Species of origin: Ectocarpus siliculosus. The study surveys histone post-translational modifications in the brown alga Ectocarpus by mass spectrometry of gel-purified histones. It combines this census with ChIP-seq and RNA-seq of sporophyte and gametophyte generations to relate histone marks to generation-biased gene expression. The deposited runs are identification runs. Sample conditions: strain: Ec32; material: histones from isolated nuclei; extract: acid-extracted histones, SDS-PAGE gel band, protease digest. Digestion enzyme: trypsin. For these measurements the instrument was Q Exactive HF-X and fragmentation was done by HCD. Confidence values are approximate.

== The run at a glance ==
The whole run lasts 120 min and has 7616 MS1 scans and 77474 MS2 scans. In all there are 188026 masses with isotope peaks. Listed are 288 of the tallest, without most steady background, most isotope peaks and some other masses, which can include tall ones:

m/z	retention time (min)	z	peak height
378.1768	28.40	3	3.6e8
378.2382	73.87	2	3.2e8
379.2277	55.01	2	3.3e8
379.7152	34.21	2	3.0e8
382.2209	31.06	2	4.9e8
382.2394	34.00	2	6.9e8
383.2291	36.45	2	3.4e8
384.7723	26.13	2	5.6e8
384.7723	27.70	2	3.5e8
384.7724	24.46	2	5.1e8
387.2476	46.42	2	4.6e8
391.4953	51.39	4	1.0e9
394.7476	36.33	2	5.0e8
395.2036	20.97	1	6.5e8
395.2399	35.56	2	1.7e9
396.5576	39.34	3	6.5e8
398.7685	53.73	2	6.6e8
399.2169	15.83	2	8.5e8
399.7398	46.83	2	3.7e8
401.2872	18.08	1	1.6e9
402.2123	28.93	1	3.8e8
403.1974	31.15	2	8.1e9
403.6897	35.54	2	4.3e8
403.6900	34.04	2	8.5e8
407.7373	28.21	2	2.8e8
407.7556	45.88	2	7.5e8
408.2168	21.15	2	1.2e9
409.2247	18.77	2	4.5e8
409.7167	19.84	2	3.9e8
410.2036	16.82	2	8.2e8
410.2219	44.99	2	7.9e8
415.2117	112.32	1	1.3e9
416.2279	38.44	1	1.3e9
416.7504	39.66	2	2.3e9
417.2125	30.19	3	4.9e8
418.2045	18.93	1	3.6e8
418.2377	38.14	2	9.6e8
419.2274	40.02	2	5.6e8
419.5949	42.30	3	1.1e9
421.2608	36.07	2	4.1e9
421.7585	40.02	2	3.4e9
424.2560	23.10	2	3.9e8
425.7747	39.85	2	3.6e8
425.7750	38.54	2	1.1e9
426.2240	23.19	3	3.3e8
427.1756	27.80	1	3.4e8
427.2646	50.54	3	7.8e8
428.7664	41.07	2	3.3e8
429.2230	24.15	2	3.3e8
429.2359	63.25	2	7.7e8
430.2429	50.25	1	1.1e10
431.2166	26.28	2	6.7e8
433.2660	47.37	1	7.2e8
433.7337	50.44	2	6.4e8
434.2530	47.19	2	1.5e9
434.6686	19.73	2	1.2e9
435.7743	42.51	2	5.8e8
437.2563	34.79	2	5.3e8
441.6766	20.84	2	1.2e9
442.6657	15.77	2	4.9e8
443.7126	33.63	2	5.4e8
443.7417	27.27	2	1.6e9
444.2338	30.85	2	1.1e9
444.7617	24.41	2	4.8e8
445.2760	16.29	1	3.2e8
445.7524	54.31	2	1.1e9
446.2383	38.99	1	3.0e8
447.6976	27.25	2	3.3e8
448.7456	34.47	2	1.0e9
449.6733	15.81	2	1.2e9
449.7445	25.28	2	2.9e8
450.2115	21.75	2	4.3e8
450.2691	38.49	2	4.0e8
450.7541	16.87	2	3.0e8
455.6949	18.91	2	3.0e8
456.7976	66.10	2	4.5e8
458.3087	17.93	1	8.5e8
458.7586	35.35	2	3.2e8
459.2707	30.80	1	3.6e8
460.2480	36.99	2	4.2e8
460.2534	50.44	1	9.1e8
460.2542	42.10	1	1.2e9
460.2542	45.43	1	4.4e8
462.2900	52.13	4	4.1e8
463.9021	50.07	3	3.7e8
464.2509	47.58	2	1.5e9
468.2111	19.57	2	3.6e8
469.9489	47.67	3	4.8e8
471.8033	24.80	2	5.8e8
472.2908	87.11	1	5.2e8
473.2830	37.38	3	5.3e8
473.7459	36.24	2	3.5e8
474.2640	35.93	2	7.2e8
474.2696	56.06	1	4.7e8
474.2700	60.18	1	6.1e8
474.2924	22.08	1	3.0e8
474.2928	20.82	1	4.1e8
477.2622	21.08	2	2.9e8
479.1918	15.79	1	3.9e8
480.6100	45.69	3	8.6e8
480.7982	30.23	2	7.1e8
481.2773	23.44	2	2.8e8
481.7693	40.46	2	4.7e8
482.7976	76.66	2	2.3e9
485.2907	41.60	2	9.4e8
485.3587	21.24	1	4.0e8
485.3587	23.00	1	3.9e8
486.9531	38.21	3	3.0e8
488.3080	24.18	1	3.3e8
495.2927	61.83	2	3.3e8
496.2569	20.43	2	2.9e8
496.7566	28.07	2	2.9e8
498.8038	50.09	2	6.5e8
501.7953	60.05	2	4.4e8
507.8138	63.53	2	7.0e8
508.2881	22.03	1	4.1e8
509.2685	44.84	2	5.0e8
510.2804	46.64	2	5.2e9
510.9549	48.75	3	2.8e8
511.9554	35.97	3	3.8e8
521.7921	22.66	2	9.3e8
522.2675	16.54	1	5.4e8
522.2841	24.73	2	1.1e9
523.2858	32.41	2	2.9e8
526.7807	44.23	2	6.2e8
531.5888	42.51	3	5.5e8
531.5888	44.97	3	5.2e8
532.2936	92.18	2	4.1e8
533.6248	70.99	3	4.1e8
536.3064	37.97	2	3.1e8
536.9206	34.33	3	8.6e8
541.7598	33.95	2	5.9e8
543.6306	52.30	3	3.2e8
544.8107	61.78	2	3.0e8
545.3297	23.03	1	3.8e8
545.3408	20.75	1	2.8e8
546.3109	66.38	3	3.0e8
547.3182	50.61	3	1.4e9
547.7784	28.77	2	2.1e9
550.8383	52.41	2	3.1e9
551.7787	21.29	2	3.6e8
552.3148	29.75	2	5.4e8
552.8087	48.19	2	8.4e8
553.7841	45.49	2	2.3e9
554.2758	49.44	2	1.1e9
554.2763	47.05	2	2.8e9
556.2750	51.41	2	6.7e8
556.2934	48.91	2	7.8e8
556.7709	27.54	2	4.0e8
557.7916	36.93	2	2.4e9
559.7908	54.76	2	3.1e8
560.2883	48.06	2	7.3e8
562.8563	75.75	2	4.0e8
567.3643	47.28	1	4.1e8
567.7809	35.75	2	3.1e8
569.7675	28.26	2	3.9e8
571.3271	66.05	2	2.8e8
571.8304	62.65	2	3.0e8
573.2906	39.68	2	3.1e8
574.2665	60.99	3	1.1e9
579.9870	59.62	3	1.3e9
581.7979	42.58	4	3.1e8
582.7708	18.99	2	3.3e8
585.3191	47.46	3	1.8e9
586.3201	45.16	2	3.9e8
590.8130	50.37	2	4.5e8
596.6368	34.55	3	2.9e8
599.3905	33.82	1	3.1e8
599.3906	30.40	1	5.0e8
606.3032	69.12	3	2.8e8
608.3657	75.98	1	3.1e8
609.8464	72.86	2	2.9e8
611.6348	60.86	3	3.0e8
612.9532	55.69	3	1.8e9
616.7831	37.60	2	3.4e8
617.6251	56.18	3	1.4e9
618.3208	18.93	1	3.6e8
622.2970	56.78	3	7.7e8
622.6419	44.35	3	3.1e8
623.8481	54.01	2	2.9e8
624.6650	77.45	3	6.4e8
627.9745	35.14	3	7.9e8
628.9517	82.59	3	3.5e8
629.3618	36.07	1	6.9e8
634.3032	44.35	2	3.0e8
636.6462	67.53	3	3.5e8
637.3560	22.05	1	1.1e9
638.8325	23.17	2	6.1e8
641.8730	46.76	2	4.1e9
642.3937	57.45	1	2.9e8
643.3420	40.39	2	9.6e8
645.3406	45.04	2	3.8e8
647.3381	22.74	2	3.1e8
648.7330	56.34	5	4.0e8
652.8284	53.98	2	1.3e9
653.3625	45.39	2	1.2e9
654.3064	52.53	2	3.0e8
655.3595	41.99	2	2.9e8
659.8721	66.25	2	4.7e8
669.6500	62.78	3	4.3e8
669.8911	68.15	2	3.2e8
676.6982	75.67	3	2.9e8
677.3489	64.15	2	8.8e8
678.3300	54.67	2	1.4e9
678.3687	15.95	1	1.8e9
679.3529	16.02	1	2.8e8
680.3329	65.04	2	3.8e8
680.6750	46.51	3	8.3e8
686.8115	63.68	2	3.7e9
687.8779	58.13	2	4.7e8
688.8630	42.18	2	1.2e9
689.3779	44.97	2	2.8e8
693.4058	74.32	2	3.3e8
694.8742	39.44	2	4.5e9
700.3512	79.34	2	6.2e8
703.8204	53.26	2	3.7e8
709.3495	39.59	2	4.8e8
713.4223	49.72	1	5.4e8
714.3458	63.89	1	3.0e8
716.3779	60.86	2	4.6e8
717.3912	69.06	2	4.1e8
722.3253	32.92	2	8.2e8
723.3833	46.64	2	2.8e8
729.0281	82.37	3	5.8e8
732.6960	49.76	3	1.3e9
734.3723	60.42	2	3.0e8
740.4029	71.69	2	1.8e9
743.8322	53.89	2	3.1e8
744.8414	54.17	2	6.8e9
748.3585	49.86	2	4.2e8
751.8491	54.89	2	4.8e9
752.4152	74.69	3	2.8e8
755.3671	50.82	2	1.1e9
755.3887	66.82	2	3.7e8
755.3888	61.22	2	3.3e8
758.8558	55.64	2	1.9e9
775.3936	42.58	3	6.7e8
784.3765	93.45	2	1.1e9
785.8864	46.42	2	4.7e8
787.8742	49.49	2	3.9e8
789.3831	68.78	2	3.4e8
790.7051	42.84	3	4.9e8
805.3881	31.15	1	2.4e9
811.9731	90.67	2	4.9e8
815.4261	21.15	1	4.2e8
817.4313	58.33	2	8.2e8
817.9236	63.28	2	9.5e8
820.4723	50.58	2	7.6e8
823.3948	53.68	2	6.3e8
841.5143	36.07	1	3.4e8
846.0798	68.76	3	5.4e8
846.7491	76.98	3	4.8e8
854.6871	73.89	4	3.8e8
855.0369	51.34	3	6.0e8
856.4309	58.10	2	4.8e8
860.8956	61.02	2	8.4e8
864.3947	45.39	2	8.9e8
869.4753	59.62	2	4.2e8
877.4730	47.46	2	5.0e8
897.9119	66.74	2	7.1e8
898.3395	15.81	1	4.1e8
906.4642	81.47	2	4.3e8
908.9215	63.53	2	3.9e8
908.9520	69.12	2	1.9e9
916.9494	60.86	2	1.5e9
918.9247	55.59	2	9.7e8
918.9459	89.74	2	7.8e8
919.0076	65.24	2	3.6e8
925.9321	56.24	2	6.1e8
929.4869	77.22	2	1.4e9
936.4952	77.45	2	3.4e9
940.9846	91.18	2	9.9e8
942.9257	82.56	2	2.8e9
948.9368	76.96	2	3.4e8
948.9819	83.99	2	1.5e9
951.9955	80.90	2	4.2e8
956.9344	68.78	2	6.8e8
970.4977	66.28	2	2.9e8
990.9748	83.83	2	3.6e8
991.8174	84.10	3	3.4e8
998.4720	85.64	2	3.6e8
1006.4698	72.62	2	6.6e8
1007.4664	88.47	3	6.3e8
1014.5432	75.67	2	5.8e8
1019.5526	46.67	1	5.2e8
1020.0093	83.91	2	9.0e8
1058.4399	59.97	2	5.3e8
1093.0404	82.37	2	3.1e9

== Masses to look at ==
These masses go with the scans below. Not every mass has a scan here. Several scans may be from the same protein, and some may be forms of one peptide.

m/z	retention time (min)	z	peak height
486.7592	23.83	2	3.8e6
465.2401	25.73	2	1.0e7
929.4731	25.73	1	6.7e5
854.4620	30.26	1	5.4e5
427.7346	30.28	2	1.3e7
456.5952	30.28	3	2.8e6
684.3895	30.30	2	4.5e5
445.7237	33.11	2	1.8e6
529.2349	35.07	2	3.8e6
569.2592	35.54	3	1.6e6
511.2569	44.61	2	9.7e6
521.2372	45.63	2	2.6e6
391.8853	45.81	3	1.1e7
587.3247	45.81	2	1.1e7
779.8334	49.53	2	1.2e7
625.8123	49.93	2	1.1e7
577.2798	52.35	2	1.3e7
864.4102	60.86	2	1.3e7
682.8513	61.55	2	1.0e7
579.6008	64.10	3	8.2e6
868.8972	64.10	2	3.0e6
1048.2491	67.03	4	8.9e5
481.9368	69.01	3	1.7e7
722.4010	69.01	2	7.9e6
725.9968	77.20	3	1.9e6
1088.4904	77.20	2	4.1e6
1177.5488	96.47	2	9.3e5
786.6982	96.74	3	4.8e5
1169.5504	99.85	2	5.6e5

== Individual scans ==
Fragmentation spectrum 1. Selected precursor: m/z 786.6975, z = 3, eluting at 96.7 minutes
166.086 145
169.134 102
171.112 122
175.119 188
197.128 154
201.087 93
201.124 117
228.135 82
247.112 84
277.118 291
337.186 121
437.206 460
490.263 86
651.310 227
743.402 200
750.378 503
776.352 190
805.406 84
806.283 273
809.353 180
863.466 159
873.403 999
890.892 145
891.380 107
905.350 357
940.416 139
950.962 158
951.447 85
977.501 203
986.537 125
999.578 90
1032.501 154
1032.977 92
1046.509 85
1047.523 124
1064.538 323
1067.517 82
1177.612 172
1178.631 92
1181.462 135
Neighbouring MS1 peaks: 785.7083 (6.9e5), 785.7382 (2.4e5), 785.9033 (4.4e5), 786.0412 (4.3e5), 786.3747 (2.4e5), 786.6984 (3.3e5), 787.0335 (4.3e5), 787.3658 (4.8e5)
Candidate peptides:
1) VM[Oxidation]EDGEEVFELSNIVNEAW[Trp->Kynurenin]K: 90%
Protein: Imm downregulated 15 (Esi_0008_0225, D7G761)
Fragment matches: b2 (247.112), y2 (337.186), y5 (651.310), y6 (750.378), b7 (806.283), y7 (863.466), b8 (905.350), y8 (977.501), y9-H2O (1046.509), y9-NH3 (1047.523), y9 (1064.538), y10 (1177.612), b10 (1181.462)

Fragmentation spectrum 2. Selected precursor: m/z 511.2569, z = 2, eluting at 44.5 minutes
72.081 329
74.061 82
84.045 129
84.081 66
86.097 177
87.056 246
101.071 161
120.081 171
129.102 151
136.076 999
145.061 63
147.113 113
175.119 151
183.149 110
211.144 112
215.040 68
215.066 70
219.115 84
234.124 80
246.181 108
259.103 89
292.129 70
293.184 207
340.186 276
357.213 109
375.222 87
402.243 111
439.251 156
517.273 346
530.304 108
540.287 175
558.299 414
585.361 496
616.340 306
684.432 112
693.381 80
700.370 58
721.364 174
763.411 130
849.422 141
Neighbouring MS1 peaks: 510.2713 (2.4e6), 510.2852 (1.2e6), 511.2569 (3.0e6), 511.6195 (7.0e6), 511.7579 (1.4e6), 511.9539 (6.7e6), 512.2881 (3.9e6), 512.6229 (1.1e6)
Candidate peptides:
1) GSNFVDNLR: 99%
Protein: Imm downregulated 15 (Esi_0008_0225, D7G761)
Fragment matches: imm(V) (72.081), imm(L/I) (86.097), imm(N) (87.056), imm(F) (120.081), b2 (145.061), y1 (175.119), b3 (259.103), y3 (402.243), y4 (517.273), y5 (616.340), y6 (763.411)

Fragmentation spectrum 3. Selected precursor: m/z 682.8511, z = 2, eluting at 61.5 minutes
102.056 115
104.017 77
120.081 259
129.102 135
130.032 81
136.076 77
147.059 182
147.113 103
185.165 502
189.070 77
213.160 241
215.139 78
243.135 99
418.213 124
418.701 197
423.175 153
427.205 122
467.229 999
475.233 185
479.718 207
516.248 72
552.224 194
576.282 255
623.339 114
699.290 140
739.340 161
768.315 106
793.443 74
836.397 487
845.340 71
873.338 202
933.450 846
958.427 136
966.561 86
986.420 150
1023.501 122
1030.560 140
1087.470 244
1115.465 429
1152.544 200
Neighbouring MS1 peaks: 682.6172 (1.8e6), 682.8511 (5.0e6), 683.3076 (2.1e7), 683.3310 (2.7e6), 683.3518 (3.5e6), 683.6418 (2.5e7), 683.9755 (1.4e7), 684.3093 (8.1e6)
Candidate peptides:
1) VLEDDGIFVETK: 90%
Protein: Imm downregulated 15 (Esi_0008_0225, D7G761)
Fragment matches: imm(E) (102.056), imm(F) (120.081), y1-H2O (129.102), y1 (147.113), a2 (185.165), b2 (213.160), y5 (623.339), y7 (793.443), y9 (1023.501), y10 (1152.544)

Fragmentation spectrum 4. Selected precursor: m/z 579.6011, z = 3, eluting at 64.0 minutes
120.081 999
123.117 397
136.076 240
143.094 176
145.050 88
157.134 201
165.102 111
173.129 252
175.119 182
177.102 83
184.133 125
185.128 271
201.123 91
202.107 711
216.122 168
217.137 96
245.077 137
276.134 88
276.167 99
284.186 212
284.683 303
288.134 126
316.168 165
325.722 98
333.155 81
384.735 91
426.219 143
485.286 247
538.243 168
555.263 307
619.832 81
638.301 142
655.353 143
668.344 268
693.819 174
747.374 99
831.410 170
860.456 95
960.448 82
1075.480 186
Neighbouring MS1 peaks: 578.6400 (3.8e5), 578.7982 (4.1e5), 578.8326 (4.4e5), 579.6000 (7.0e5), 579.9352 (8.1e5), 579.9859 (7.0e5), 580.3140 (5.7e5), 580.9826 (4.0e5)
Candidate peptides:
1) EGFQSIDEYLENHR: 99%
Protein: Imm downregulated 15 (Esi_0008_0225, D7G761)
Fragment matches: imm(F) (120.081), imm(Y) (136.076), y1 (175.119), GFQ internal (333.155), y3 (426.219), y8^2 (538.243), y4 (555.263), y10^2 (638.301), y5 (668.344), y11-NH3^2 (693.819), y6 (831.410), y7 (960.448), y8 (1075.480)

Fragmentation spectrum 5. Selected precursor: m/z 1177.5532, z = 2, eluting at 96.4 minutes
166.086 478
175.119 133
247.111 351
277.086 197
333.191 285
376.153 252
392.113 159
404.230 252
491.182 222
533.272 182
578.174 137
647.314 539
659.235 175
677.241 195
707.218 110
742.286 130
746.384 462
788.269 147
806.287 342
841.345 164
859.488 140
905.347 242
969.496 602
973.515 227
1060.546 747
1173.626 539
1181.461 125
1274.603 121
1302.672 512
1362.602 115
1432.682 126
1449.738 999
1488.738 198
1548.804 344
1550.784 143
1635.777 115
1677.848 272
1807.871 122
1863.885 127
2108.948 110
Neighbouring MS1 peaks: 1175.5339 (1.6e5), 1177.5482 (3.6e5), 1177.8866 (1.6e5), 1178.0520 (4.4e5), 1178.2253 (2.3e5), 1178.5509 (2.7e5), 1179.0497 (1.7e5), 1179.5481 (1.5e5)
Relative to scan 1, the neutral mass is about 3.98 Da lighter. The peaks in common include that scan's b2, b7, b8 and b10. Shifted by that mass: that scan's y6 to 746.384, y8 to 973.515, y9 to 1060.546, y10 to 1173.626.
Candidate peptides:
1) VM[Oxidation]EDGEEVFELSNIVNEAWK: 90%
Protein: Imm downregulated 15 (Esi_0008_0225, D7G761)
Fragment matches: b2 (247.111), M[Oxidation]E internal (277.086), y2 (333.191), b3 (376.153), M[Oxidation]ED internal (392.113), y3 (404.230), b4 (491.182), y4 (533.272), y5 (647.314), b6-H2O (659.235), b6 (677.241), b7-CH4SO (742.286), y6 (746.384), b7-H2O (788.269), b7 (806.287), b8 (905.347), y8 (973.515), y9 (1060.546), y10 (1173.626), b10 (1181.461), y11 (1302.672), y12 (1449.738), y13 (1548.804), y14 (1677.848), y16 (1863.885)

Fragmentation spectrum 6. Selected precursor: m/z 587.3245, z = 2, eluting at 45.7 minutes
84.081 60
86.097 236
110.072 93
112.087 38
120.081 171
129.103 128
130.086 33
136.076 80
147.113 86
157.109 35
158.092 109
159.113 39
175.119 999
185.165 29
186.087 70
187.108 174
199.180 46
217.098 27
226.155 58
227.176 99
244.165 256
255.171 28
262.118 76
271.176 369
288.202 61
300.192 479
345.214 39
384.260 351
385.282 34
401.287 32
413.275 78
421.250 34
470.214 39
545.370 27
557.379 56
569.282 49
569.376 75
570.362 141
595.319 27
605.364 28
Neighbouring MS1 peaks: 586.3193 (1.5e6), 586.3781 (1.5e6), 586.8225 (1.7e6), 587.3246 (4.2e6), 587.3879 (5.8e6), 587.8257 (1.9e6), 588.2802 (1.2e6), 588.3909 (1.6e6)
Candidate peptides:
1) FNAHVFITPK: 99%
Protein: Imm downregulated 15 (Esi_0008_0225, D7G761)
Fragment matches: imm(K-NH3) (84.081), imm(L/I) (86.097), imm(H) (110.072), imm(F) (120.081), y1-H2O (129.103), y1-NH3 (130.086), y1 (147.113), y2-H2O (226.155), y2 (244.165), b2 (262.118), y3 (345.214), y7^2 (421.250), b4 (470.214), b5 (569.282), y5 (605.364)

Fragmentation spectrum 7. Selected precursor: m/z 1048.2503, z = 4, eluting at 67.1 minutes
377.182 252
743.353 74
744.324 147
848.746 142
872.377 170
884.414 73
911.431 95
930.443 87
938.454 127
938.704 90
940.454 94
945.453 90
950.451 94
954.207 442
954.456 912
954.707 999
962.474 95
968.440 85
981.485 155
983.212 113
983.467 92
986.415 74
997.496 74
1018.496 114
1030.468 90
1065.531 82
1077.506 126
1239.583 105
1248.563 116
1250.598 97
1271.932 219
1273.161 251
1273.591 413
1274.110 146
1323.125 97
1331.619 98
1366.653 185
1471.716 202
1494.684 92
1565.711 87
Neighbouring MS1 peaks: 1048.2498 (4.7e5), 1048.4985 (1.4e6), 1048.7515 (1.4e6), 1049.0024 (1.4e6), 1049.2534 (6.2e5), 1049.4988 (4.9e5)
Candidate peptides:
1) YVNPPEAYADQPLSTPTSEHLIGEEM[Oxidation]VKDDATASALADK: 90%
Protein: Imm downregulated 15 (Esi_0008_0225, D7G761)
Fragment matches: b3 (377.182), y24^3 (848.746), y26^3 (911.431), y18^2 (940.454), y10-NH3 (945.453), y36^4 (954.207), y36^4 13C (954.456), y36^4 13C2 (954.707), y10 (962.474), y28^3 (981.485), y20^2 (1065.531), y11 (1077.506), y35^3 (1239.583), b11 (1248.563), y36^3 (1271.932), y25^2 (1323.125), y26^2 (1366.653), y28^2 (1471.716)

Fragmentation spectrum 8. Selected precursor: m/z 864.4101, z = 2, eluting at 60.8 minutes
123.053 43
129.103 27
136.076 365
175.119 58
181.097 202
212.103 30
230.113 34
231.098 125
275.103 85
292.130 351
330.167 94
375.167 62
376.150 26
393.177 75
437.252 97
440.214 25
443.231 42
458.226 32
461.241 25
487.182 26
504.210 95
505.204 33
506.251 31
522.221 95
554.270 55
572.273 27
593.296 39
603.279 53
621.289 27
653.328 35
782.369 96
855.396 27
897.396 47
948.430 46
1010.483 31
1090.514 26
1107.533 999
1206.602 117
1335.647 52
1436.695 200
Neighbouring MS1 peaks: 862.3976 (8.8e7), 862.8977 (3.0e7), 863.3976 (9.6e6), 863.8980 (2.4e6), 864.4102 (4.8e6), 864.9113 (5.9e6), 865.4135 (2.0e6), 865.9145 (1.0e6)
Candidate peptides:
1) YQTEVPLDETDYVR: 99%
Protein: Imm downregulated 15 (Esi_0008_0225, D7G761)
Fragment matches: imm(Y) (136.076), y1 (175.119), QT-H2O internal (212.103), QT internal (230.113), TE internal (231.098), b2-NH3 (275.103), b2 (292.130), TEV internal (330.167), b3-H2O (375.167), b3-NH3 (376.150), b3 (393.177), y3 (437.252), QTEV internal (458.226), b4-H2O (504.210), b4 (522.221), y9^2 (554.270), a5 (593.296), b5-H2O (603.279), b5 (621.289), y5 (653.328), y6 (782.369), y7 (897.396), y8 (1010.483), y9-NH3 (1090.514), y9 (1107.533), y10 (1206.602), y11 (1335.647), y12 (1436.695)

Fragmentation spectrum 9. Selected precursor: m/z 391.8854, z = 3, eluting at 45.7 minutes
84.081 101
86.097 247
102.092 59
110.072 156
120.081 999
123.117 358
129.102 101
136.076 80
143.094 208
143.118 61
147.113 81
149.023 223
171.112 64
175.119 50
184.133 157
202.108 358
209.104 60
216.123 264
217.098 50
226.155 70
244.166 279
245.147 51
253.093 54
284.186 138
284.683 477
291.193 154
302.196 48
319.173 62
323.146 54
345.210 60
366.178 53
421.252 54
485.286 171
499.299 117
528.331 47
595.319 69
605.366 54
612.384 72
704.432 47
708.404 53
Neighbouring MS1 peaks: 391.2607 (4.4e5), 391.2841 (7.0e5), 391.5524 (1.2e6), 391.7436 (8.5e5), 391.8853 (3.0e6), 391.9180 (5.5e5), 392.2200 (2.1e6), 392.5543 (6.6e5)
The same neutral mass as scan 6, at another charge and at about the same time. Shared peaks include that scan's y1, y2, y3, y5 and y7^2.
Candidate peptides:
1) FNAHVFITPK: 99%
Protein: Imm downregulated 15 (Esi_0008_0225, D7G761)
Fragment matches: imm(K-NH3) (84.081), imm(L/I) (86.097), imm(H) (110.072), imm(F) (120.081), y1-H2O (129.102), y1 (147.113), y2-H2O (226.155), y2 (244.166), NAH internal (323.146), y3 (345.210), y7^2 (421.252), y5 (605.366), y6 (704.432)

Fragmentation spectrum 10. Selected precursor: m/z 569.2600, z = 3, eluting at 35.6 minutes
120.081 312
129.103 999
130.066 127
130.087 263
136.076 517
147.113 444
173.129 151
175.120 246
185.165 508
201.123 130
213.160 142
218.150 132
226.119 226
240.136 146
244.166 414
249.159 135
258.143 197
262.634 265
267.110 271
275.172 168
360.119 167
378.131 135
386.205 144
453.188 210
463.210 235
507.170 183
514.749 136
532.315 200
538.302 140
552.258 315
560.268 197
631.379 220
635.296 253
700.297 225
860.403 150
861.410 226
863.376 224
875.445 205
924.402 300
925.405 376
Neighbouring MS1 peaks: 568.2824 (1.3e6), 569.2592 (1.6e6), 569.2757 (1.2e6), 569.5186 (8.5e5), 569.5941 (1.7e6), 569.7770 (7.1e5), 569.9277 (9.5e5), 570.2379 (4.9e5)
Candidate peptides:
1) HEWVTQPQYENM[Oxidation]K: 99%
Protein: Imm downregulated 15 (Esi_0008_0225, D7G761)
Fragment matches: y1-H2O (129.103), y1-NH3 (130.087), imm(Y) (136.076), y1 (147.113), b2 (267.110), b3 (453.188), y7^2 (463.210), b4 (552.258), b5-H2O (635.296), y5 (700.297), b7-H2O (860.403), y7-CH4SO (861.410), y7 (925.405)

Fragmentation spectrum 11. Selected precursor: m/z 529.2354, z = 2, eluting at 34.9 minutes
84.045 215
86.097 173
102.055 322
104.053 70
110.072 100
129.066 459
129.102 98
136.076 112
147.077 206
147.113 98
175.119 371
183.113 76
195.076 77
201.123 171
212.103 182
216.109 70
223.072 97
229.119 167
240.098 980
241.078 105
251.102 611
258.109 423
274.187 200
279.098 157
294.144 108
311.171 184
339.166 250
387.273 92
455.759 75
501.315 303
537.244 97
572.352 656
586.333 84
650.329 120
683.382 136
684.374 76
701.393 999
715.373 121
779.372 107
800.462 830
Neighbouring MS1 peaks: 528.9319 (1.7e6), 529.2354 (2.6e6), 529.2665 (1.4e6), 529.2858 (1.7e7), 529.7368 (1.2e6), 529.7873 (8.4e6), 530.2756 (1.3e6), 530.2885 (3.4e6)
Candidate peptides:
1) DYELM[Oxidation]TNR: 99%
Protein: Imm downregulated 15 (Esi_0008_0225, D7G761)
Fragment matches: imm(E-H2O) (84.045), imm(L/I) (86.097), imm(E) (102.055), imm(M) (104.053), imm(Y) (136.076), y1 (175.119), a2 (251.102), b2 (279.098), y4 (537.244), y5-CH4SO (586.333), y5 (650.329), y6-CH4SO (715.373), y6 (779.372)

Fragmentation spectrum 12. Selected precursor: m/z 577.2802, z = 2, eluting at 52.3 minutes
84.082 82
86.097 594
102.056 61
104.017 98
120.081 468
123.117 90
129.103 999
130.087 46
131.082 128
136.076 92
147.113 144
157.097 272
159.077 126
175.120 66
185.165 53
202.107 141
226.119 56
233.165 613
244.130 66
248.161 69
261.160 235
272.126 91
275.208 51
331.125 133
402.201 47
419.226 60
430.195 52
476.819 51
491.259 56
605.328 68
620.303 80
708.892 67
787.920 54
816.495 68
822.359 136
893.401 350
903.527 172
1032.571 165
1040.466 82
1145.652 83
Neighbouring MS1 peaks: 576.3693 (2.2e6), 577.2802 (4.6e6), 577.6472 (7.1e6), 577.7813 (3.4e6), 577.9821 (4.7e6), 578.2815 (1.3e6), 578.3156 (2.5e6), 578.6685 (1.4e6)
Candidate peptides:
1) LFASDEGWTK: 99%
Protein: Imm downregulated 15 (Esi_0008_0225, D7G761)
Fragment matches: imm(K-NH3) (84.082), imm(L/I) (86.097), imm(E) (102.056), imm(F) (120.081), y1-H2O (129.103), y1-NH3 (130.087), AS-CO internal (131.082), y1 (147.113), AS internal (159.077), a2 (233.165), y2 (248.161), b2 (261.160), b4 (419.226), y4 (491.259), y5 (620.303), y7 (822.359), y8 (893.401), y9 (1040.466)

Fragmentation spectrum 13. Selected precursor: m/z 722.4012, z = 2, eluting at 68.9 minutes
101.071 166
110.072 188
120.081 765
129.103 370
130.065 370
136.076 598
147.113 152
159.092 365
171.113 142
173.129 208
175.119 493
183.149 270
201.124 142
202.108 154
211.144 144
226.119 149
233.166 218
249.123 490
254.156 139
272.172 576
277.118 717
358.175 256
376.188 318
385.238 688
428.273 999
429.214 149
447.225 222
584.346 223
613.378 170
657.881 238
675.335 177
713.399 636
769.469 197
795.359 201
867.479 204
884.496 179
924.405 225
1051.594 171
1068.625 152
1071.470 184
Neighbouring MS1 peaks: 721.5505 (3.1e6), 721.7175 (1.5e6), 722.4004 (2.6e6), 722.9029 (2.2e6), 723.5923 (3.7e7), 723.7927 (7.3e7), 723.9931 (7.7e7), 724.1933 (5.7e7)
Candidate peptides:
1) EFVALDIIDRPR: 99%
Protein: Imm downregulated 15 (Esi_0008_0225, D7G761)
Fragment matches: imm(F) (120.081), VA internal (171.113), y1 (175.119), a2 (249.123), y2 (272.172), b2 (277.118), b3-H2O (358.175), b3 (376.188), y6^2 (385.238), y3 (428.273), b4-H2O (429.214), b4 (447.225), y10^2 (584.346), y11^2 (657.881), b6 (675.335), precursor-H2O^2 (713.399), y6 (769.469), y7 (884.496), y9-NH3 (1051.594), y9 (1068.625)

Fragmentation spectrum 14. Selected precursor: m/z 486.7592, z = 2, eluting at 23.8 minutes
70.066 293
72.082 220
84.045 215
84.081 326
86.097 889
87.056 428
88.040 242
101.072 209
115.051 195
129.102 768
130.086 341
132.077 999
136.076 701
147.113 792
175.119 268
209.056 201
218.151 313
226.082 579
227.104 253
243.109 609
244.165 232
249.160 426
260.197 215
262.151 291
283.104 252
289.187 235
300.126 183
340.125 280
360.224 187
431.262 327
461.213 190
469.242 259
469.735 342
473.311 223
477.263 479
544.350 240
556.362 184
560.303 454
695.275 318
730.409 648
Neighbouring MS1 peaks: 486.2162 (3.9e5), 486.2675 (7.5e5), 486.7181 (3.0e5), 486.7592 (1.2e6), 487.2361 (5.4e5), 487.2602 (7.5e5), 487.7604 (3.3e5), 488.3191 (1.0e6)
Candidate peptides:
1) NQGIEAAAAK: 99%
Protein: Imm downregulated 15 (Esi_0008_0225, D7G761)
Fragment matches: imm(E-H2O) (84.045), imm(K-NH3) (84.081), imm(L/I) (86.097), a1 (87.056), imm(Q) (101.072), y1-H2O (129.102), y1-NH3 (130.086), y1 (147.113), y2 (218.151), b2-NH3 (226.082), b2 (243.109), b3-NH3 (283.104), y3 (289.187), y4 (360.224), y5 (431.262), y6 (560.303), y8 (730.409)

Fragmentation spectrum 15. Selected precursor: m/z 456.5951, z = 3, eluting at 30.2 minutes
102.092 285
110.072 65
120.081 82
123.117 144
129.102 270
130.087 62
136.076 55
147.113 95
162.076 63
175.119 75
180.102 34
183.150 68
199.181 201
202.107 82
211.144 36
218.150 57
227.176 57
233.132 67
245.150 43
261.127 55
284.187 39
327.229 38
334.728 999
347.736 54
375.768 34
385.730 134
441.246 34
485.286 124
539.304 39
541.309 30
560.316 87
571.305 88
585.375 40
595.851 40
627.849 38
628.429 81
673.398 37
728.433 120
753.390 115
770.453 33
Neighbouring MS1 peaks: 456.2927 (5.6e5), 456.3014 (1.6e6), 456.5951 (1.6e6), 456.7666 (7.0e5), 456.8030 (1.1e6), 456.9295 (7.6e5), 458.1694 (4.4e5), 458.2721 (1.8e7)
Candidate peptides:
1) LLM[Oxidation]IKPDHSVAK: 99%
Protein: Imm downregulated 15 (Esi_0008_0225, D7G761)
Fragment matches: imm(H) (110.072), y1-H2O (129.102), y1-NH3 (130.087), y1 (147.113), a2 (199.181), y2 (218.150), b2 (227.176), y8^2 (441.246), y10-CH4SO^2 (539.304), y5 (541.309), y10^2 (571.305), y11-CH4SO^2 (595.851), y11^2 (627.849), y7 (753.390)

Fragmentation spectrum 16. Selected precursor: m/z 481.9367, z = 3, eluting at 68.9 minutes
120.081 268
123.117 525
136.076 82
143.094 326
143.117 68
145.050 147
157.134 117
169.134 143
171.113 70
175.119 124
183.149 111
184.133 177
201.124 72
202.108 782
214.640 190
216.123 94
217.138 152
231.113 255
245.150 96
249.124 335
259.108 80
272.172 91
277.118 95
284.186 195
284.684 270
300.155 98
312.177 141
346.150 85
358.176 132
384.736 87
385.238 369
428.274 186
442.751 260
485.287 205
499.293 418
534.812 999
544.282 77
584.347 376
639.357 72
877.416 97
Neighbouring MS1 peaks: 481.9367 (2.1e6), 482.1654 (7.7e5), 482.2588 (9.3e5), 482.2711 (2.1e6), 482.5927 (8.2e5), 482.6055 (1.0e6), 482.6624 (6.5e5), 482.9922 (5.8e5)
The same neutral mass as scan 13, at another charge and at about the same time. The peaks in common include scan 13's b2, y1, y2, y3, y6^2 and y10^2.
Candidate peptides:
1) EFVALDIIDRPR: 99%
Protein: Imm downregulated 15 (Esi_0008_0225, D7G761)
Fragment matches: imm(F) (120.081), VA-CO internal (143.117), VA internal (171.113), y1 (175.119), y3^2 (214.640), a2 (249.124), b2-H2O (259.108), y2 (272.172), b2 (277.118), ALD internal (300.155), b3-H2O (358.176), y6^2 (385.238), y3 (428.274), y7^2 (442.751), y8^2 (499.293), y9^2 (534.812), y10^2 (584.347), y5-NH3 (639.357)

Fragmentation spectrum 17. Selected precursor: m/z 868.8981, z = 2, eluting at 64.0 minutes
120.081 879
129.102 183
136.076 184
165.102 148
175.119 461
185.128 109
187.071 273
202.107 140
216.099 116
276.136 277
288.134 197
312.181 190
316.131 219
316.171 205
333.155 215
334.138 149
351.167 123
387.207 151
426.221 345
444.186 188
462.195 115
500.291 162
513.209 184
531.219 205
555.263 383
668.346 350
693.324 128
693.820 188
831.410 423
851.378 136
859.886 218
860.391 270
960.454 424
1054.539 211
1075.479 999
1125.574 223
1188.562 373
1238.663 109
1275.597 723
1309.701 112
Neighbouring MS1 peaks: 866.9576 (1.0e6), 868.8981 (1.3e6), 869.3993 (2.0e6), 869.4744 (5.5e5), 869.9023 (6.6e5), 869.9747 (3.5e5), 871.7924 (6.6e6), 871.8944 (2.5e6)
Same neutral mass as scan 4, at another charge and at about the same time. The peaks in common include that scan's y1, y3, y4, y5, y6, y7 and y8.
Candidate peptides:
1) EGFQSIDEYLENHR: 99%
Protein: Imm downregulated 15 (Esi_0008_0225, D7G761)
Fragment matches: imm(F) (120.081), imm(Y) (136.076), y1 (175.119), b2 (187.071), QS internal (216.099), FQ internal (276.136), y2 (312.181), b3-H2O (316.131), GFQ internal (333.155), b3 (334.138), y3 (426.221), b4-H2O (444.186), b4 (462.195), b5-H2O (531.219), y4 (555.263), y5 (668.346), y11-H2O^2 (693.324), y11-NH3^2 (693.820), y6 (831.410), precursor-H2O^2 (859.886), precursor-NH3^2 (860.391), y7 (960.454), y8 (1075.479), y9 (1188.562), y10 (1275.597)

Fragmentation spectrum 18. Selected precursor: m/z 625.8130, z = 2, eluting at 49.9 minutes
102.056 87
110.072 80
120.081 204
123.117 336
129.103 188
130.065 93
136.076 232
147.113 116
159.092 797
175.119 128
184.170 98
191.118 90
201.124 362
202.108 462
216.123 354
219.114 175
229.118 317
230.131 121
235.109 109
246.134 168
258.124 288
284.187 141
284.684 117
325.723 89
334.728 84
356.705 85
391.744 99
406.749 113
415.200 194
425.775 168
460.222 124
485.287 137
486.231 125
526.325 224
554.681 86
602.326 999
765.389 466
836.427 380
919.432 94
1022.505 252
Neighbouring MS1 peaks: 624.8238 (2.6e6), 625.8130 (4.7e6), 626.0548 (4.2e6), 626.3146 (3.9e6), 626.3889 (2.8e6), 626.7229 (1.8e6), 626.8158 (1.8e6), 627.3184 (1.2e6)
Candidate peptides:
1) VEWAYPTQTR: 99%
Protein: Imm downregulated 15 (Esi_0008_0225, D7G761)
Fragment matches: imm(E) (102.056), imm(Y) (136.076), imm(W) (159.092), y1 (175.119), a2 (201.124), b2 (229.118), WA-CO internal (230.131), AY internal (235.109), WA internal (258.124), b3 (415.200), b4 (486.231), y5 (602.326), y6 (765.389), y7 (836.427), y8 (1022.505)

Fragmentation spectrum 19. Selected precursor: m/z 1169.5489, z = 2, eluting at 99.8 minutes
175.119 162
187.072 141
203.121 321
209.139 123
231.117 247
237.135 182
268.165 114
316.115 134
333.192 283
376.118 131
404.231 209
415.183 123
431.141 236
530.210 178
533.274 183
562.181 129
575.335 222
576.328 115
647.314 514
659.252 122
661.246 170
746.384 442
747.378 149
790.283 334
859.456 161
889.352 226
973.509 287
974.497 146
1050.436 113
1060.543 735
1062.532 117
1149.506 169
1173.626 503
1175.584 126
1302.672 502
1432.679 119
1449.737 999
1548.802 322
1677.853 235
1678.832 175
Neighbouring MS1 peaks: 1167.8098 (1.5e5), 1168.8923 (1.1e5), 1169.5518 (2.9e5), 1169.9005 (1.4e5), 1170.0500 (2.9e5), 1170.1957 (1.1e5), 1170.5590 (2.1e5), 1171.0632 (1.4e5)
Compared with scan 5, this peptide measures about 16.01 Da lighter. Shared peaks include scan 5's y6, y8, y9, y10, y11, y12, y13 and y14. Shifted by that mass: scan 5's b6 to 661.246, b7 to 790.283, b8 to 889.352.
Candidate peptides:
1) VMEDGEEVFELSNIVNEAWK: 99%
Protein: Imm downregulated 15 (Esi_0008_0225, D7G761)
Fragment matches: GE internal (187.072), a2 (203.121), b2 (231.117), GEE internal (316.115), y2 (333.192), MED internal (376.118), y3 (404.231), GEEV internal (415.183), EDGE internal (431.141), y4 (533.274), y5 (647.314), b6 (661.246), y6 (746.384), b7 (790.283), y7 (859.456), b8 (889.352), y8 (973.509), y9 (1060.543), y10 (1173.626), y11 (1302.672), y12 (1449.737), y13 (1548.802), y14 (1677.853)

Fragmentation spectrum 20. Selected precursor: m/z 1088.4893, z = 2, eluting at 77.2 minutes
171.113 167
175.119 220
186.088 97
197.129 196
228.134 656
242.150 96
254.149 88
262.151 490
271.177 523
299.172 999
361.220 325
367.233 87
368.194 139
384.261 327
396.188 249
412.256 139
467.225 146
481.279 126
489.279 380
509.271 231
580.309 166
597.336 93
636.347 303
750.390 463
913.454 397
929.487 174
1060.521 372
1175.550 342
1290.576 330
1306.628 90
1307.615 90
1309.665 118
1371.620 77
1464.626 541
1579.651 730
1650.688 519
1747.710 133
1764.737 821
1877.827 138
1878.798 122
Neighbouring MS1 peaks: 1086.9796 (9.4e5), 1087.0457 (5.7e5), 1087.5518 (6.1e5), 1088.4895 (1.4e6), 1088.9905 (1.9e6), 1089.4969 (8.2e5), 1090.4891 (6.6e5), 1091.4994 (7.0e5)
Candidate peptides:
1) GLGAINADC[Propionamide]DDFYNFQVSR: 90%
Protein: Imm downregulated 15 (Esi_0008_0225, D7G761)
Fragment matches: b2 (171.113), y1 (175.119), NA internal (186.088), b3 (228.134), LGA internal (242.150), y2 (262.151), a4 (271.177), b4 (299.172), y3 (361.220), a5 (384.261), b5 (412.256), y4 (489.279), b6-NH3 (509.271), b7-NH3 (580.309), b7 (597.336), y5 (636.347), y6 (750.390), y7 (913.454), y8 (1060.521), y9 (1175.550), y10 (1290.576), y11 (1464.626), y12 (1579.651), y13 (1650.688), y14-NH3 (1747.710), y14 (1764.737), y15 (1877.827)

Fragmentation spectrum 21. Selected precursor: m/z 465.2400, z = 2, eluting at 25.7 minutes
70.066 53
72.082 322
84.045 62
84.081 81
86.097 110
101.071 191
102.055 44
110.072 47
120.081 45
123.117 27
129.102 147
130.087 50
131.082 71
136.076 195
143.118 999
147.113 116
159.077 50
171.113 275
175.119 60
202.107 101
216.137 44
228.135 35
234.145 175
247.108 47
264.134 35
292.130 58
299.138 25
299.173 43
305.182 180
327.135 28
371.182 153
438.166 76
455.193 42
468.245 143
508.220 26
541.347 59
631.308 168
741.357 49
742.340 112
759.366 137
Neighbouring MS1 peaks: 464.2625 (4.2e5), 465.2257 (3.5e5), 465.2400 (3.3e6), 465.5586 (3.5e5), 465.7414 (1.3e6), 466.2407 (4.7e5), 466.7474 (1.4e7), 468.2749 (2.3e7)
Candidate peptides:
1) AVQYYASK: 99%
Protein: Imm downregulated 15 (Esi_0008_0225, D7G761)
Fragment matches: imm(V) (72.082), imm(Q-NH3) (84.045), imm(K-NH3) (84.081), imm(Q) (101.071), y1-H2O (129.102), y1-NH3 (130.087), AS-CO internal (131.082), imm(Y) (136.076), a2 (143.118), y1 (147.113), AS internal (159.077), b2 (171.113), y2-H2O (216.137), VQ internal (228.135), y2 (234.145), QY-CO internal (264.134), QY internal (292.130), YY-CO internal (299.138), b3 (299.173), y3 (305.182), YY internal (327.135), y6-H2O^2 (371.182), QYY internal (455.193), y4 (468.245), y5 (631.308), y6-H2O (741.357), y6-NH3 (742.340), y6 (759.366)

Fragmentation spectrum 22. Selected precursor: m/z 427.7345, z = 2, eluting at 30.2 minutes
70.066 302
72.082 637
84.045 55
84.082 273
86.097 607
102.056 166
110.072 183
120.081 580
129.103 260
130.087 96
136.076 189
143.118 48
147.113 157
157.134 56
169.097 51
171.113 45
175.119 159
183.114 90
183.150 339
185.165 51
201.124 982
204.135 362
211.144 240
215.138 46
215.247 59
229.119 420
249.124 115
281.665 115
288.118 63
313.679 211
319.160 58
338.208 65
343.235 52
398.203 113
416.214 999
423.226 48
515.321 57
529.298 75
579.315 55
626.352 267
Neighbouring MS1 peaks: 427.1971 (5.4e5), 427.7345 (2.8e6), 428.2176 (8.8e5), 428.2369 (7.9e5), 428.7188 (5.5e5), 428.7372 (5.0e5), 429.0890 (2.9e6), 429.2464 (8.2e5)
Candidate peptides:
1) VEPLPDGK: 99%
Protein: Imm downregulated 15 (Esi_0008_0225, D7G761)
Fragment matches: imm(P) (70.066), imm(V) (72.082), imm(E-H2O) (84.045), imm(K-NH3) (84.082), imm(L/I) (86.097), imm(E) (102.056), y1-H2O (129.103), y1-NH3 (130.087), y1 (147.113), PL-CO internal (183.150), a2 (201.124), y2 (204.135), PL internal (211.144), b2 (229.119), y6^2 (313.679), y3 (319.160), y4-H2O (398.203), y4 (416.214), PLPD internal (423.226), y5 (529.298), y6 (626.352)

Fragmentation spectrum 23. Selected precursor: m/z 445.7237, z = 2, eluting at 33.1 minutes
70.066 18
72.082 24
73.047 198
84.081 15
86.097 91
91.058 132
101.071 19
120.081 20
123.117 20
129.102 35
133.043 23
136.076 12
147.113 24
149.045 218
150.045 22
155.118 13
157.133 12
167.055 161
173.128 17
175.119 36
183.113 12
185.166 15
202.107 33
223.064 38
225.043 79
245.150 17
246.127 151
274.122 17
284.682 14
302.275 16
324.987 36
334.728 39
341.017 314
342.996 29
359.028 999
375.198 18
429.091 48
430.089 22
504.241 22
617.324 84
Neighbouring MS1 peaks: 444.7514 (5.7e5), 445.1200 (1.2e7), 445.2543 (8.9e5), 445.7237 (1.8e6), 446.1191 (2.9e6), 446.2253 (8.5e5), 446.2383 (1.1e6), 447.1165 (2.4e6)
Candidate peptides:
1) C[Carbamidomethyl]ILEAER: 90%
Protein: Imm downregulated 15 (Esi_0008_0225, D7G761)
Fragment matches: imm(L/I) (86.097), a1 (133.043), y1 (175.119), a2 (246.127), b2 (274.122), y3 (375.198), y4 (504.241), y5 (617.324)

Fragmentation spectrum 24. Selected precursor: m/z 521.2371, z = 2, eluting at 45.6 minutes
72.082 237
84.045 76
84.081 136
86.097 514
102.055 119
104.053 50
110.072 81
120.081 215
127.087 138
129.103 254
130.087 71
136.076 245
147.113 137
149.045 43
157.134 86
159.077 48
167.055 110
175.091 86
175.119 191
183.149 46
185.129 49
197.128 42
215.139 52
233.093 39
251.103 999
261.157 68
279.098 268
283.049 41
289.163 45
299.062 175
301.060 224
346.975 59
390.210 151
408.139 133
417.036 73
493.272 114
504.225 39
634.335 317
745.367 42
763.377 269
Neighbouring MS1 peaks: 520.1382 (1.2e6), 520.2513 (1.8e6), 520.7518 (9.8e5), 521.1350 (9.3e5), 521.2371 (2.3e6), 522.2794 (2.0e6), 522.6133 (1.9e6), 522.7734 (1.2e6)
Against scan 11, this peptide measures about 16.00 Da lighter. Recurring here: scan 11's b2 and y1. Moved by the same mass: scan 11's y5 to 634.335, y6 to 763.377.
Candidate peptides:
1) DYELMTNR: 98%
Protein: Imm downregulated 15 (Esi_0008_0225, D7G761)
Fragment matches: imm(E-H2O) (84.045), imm(L/I) (86.097), imm(E) (102.055), imm(M) (104.053), imm(Y) (136.076), y1 (175.119), a2 (251.103), b2 (279.098), y2 (289.163), y3 (390.210), b3 (408.139), y4-NH3 (504.225), y5 (634.335), y6-H2O (745.367), y6 (763.377)

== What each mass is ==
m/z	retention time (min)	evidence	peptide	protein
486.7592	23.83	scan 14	NQGIEAAAAK	Imm downregulated 15 (D7G761)
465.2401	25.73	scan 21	AVQYYASK	Imm downregulated 15 (D7G761)
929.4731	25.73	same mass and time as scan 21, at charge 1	AVQYYASK	Imm downregulated 15 (D7G761)
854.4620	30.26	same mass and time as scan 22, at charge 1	VEPLPDGK	Imm downregulated 15 (D7G761)
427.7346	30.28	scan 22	VEPLPDGK	Imm downregulated 15 (D7G761)
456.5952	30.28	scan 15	LLM[Oxidation]IKPDHSVAK	Imm downregulated 15 (D7G761)
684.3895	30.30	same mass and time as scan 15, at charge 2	LLM[Oxidation]IKPDHSVAK	Imm downregulated 15 (D7G761)
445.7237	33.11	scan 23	C[Carbamidomethyl]ILEAER	Imm downregulated 15 (D7G761)
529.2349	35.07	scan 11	DYELM[Oxidation]TNR	Imm downregulated 15 (D7G761)
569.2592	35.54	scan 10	HEWVTQPQYENM[Oxidation]K	Imm downregulated 15 (D7G761)
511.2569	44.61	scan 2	GSNFVDNLR	Imm downregulated 15 (D7G761)
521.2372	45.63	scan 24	DYELMTNR	Imm downregulated 15 (D7G761)
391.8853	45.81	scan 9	FNAHVFITPK	Imm downregulated 15 (D7G761)
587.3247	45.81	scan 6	FNAHVFITPK	Imm downregulated 15 (D7G761)
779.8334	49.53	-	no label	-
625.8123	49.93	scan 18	VEWAYPTQTR	Imm downregulated 15 (D7G761)
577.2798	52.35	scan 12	LFASDEGWTK	Imm downregulated 15 (D7G761)
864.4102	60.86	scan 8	YQTEVPLDETDYVR	Imm downregulated 15 (D7G761)
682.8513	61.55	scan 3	VLEDDGIFVETK	Imm downregulated 15 (D7G761)
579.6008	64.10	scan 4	EGFQSIDEYLENHR	Imm downregulated 15 (D7G761)
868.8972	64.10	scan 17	EGFQSIDEYLENHR	Imm downregulated 15 (D7G761)
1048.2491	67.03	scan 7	YVNPPEAYADQPLSTPTSEHLIGEEM[Oxidation]VKDDATASALADK	Imm downregulated 15 (D7G761)
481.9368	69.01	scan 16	EFVALDIIDRPR	Imm downregulated 15 (D7G761)
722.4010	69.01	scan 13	EFVALDIIDRPR	Imm downregulated 15 (D7G761)
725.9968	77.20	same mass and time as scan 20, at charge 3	GLGAINADC[Propionamide]DDFYNFQVSR	Imm downregulated 15 (D7G761)
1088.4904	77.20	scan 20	GLGAINADC[Propionamide]DDFYNFQVSR	Imm downregulated 15 (D7G761)
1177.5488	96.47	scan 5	VM[Oxidation]EDGEEVFELSNIVNEAWK	Imm downregulated 15 (D7G761)
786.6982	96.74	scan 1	VM[Oxidation]EDGEEVFELSNIVNEAW[Trp->Kynurenin]K	Imm downregulated 15 (D7G761)
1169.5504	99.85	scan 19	VMEDGEEVFELSNIVNEAWK	Imm downregulated 15 (D7G761)

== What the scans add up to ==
- Scans 1, 2, 3, 4, 5, 6, 7, 8, 9, 10, 11, 12, 13, 14, 15, 16, 17, 18, 19, 20, 21, 22, 23 and 24: 18 peptides of Imm downregulated 15 (Esi_0008_0225, D7G761). These scans cover residues 78-145, 161-193, 198-240, 259-288, 311-320, 327-346 and 350-380 of its 393 residues.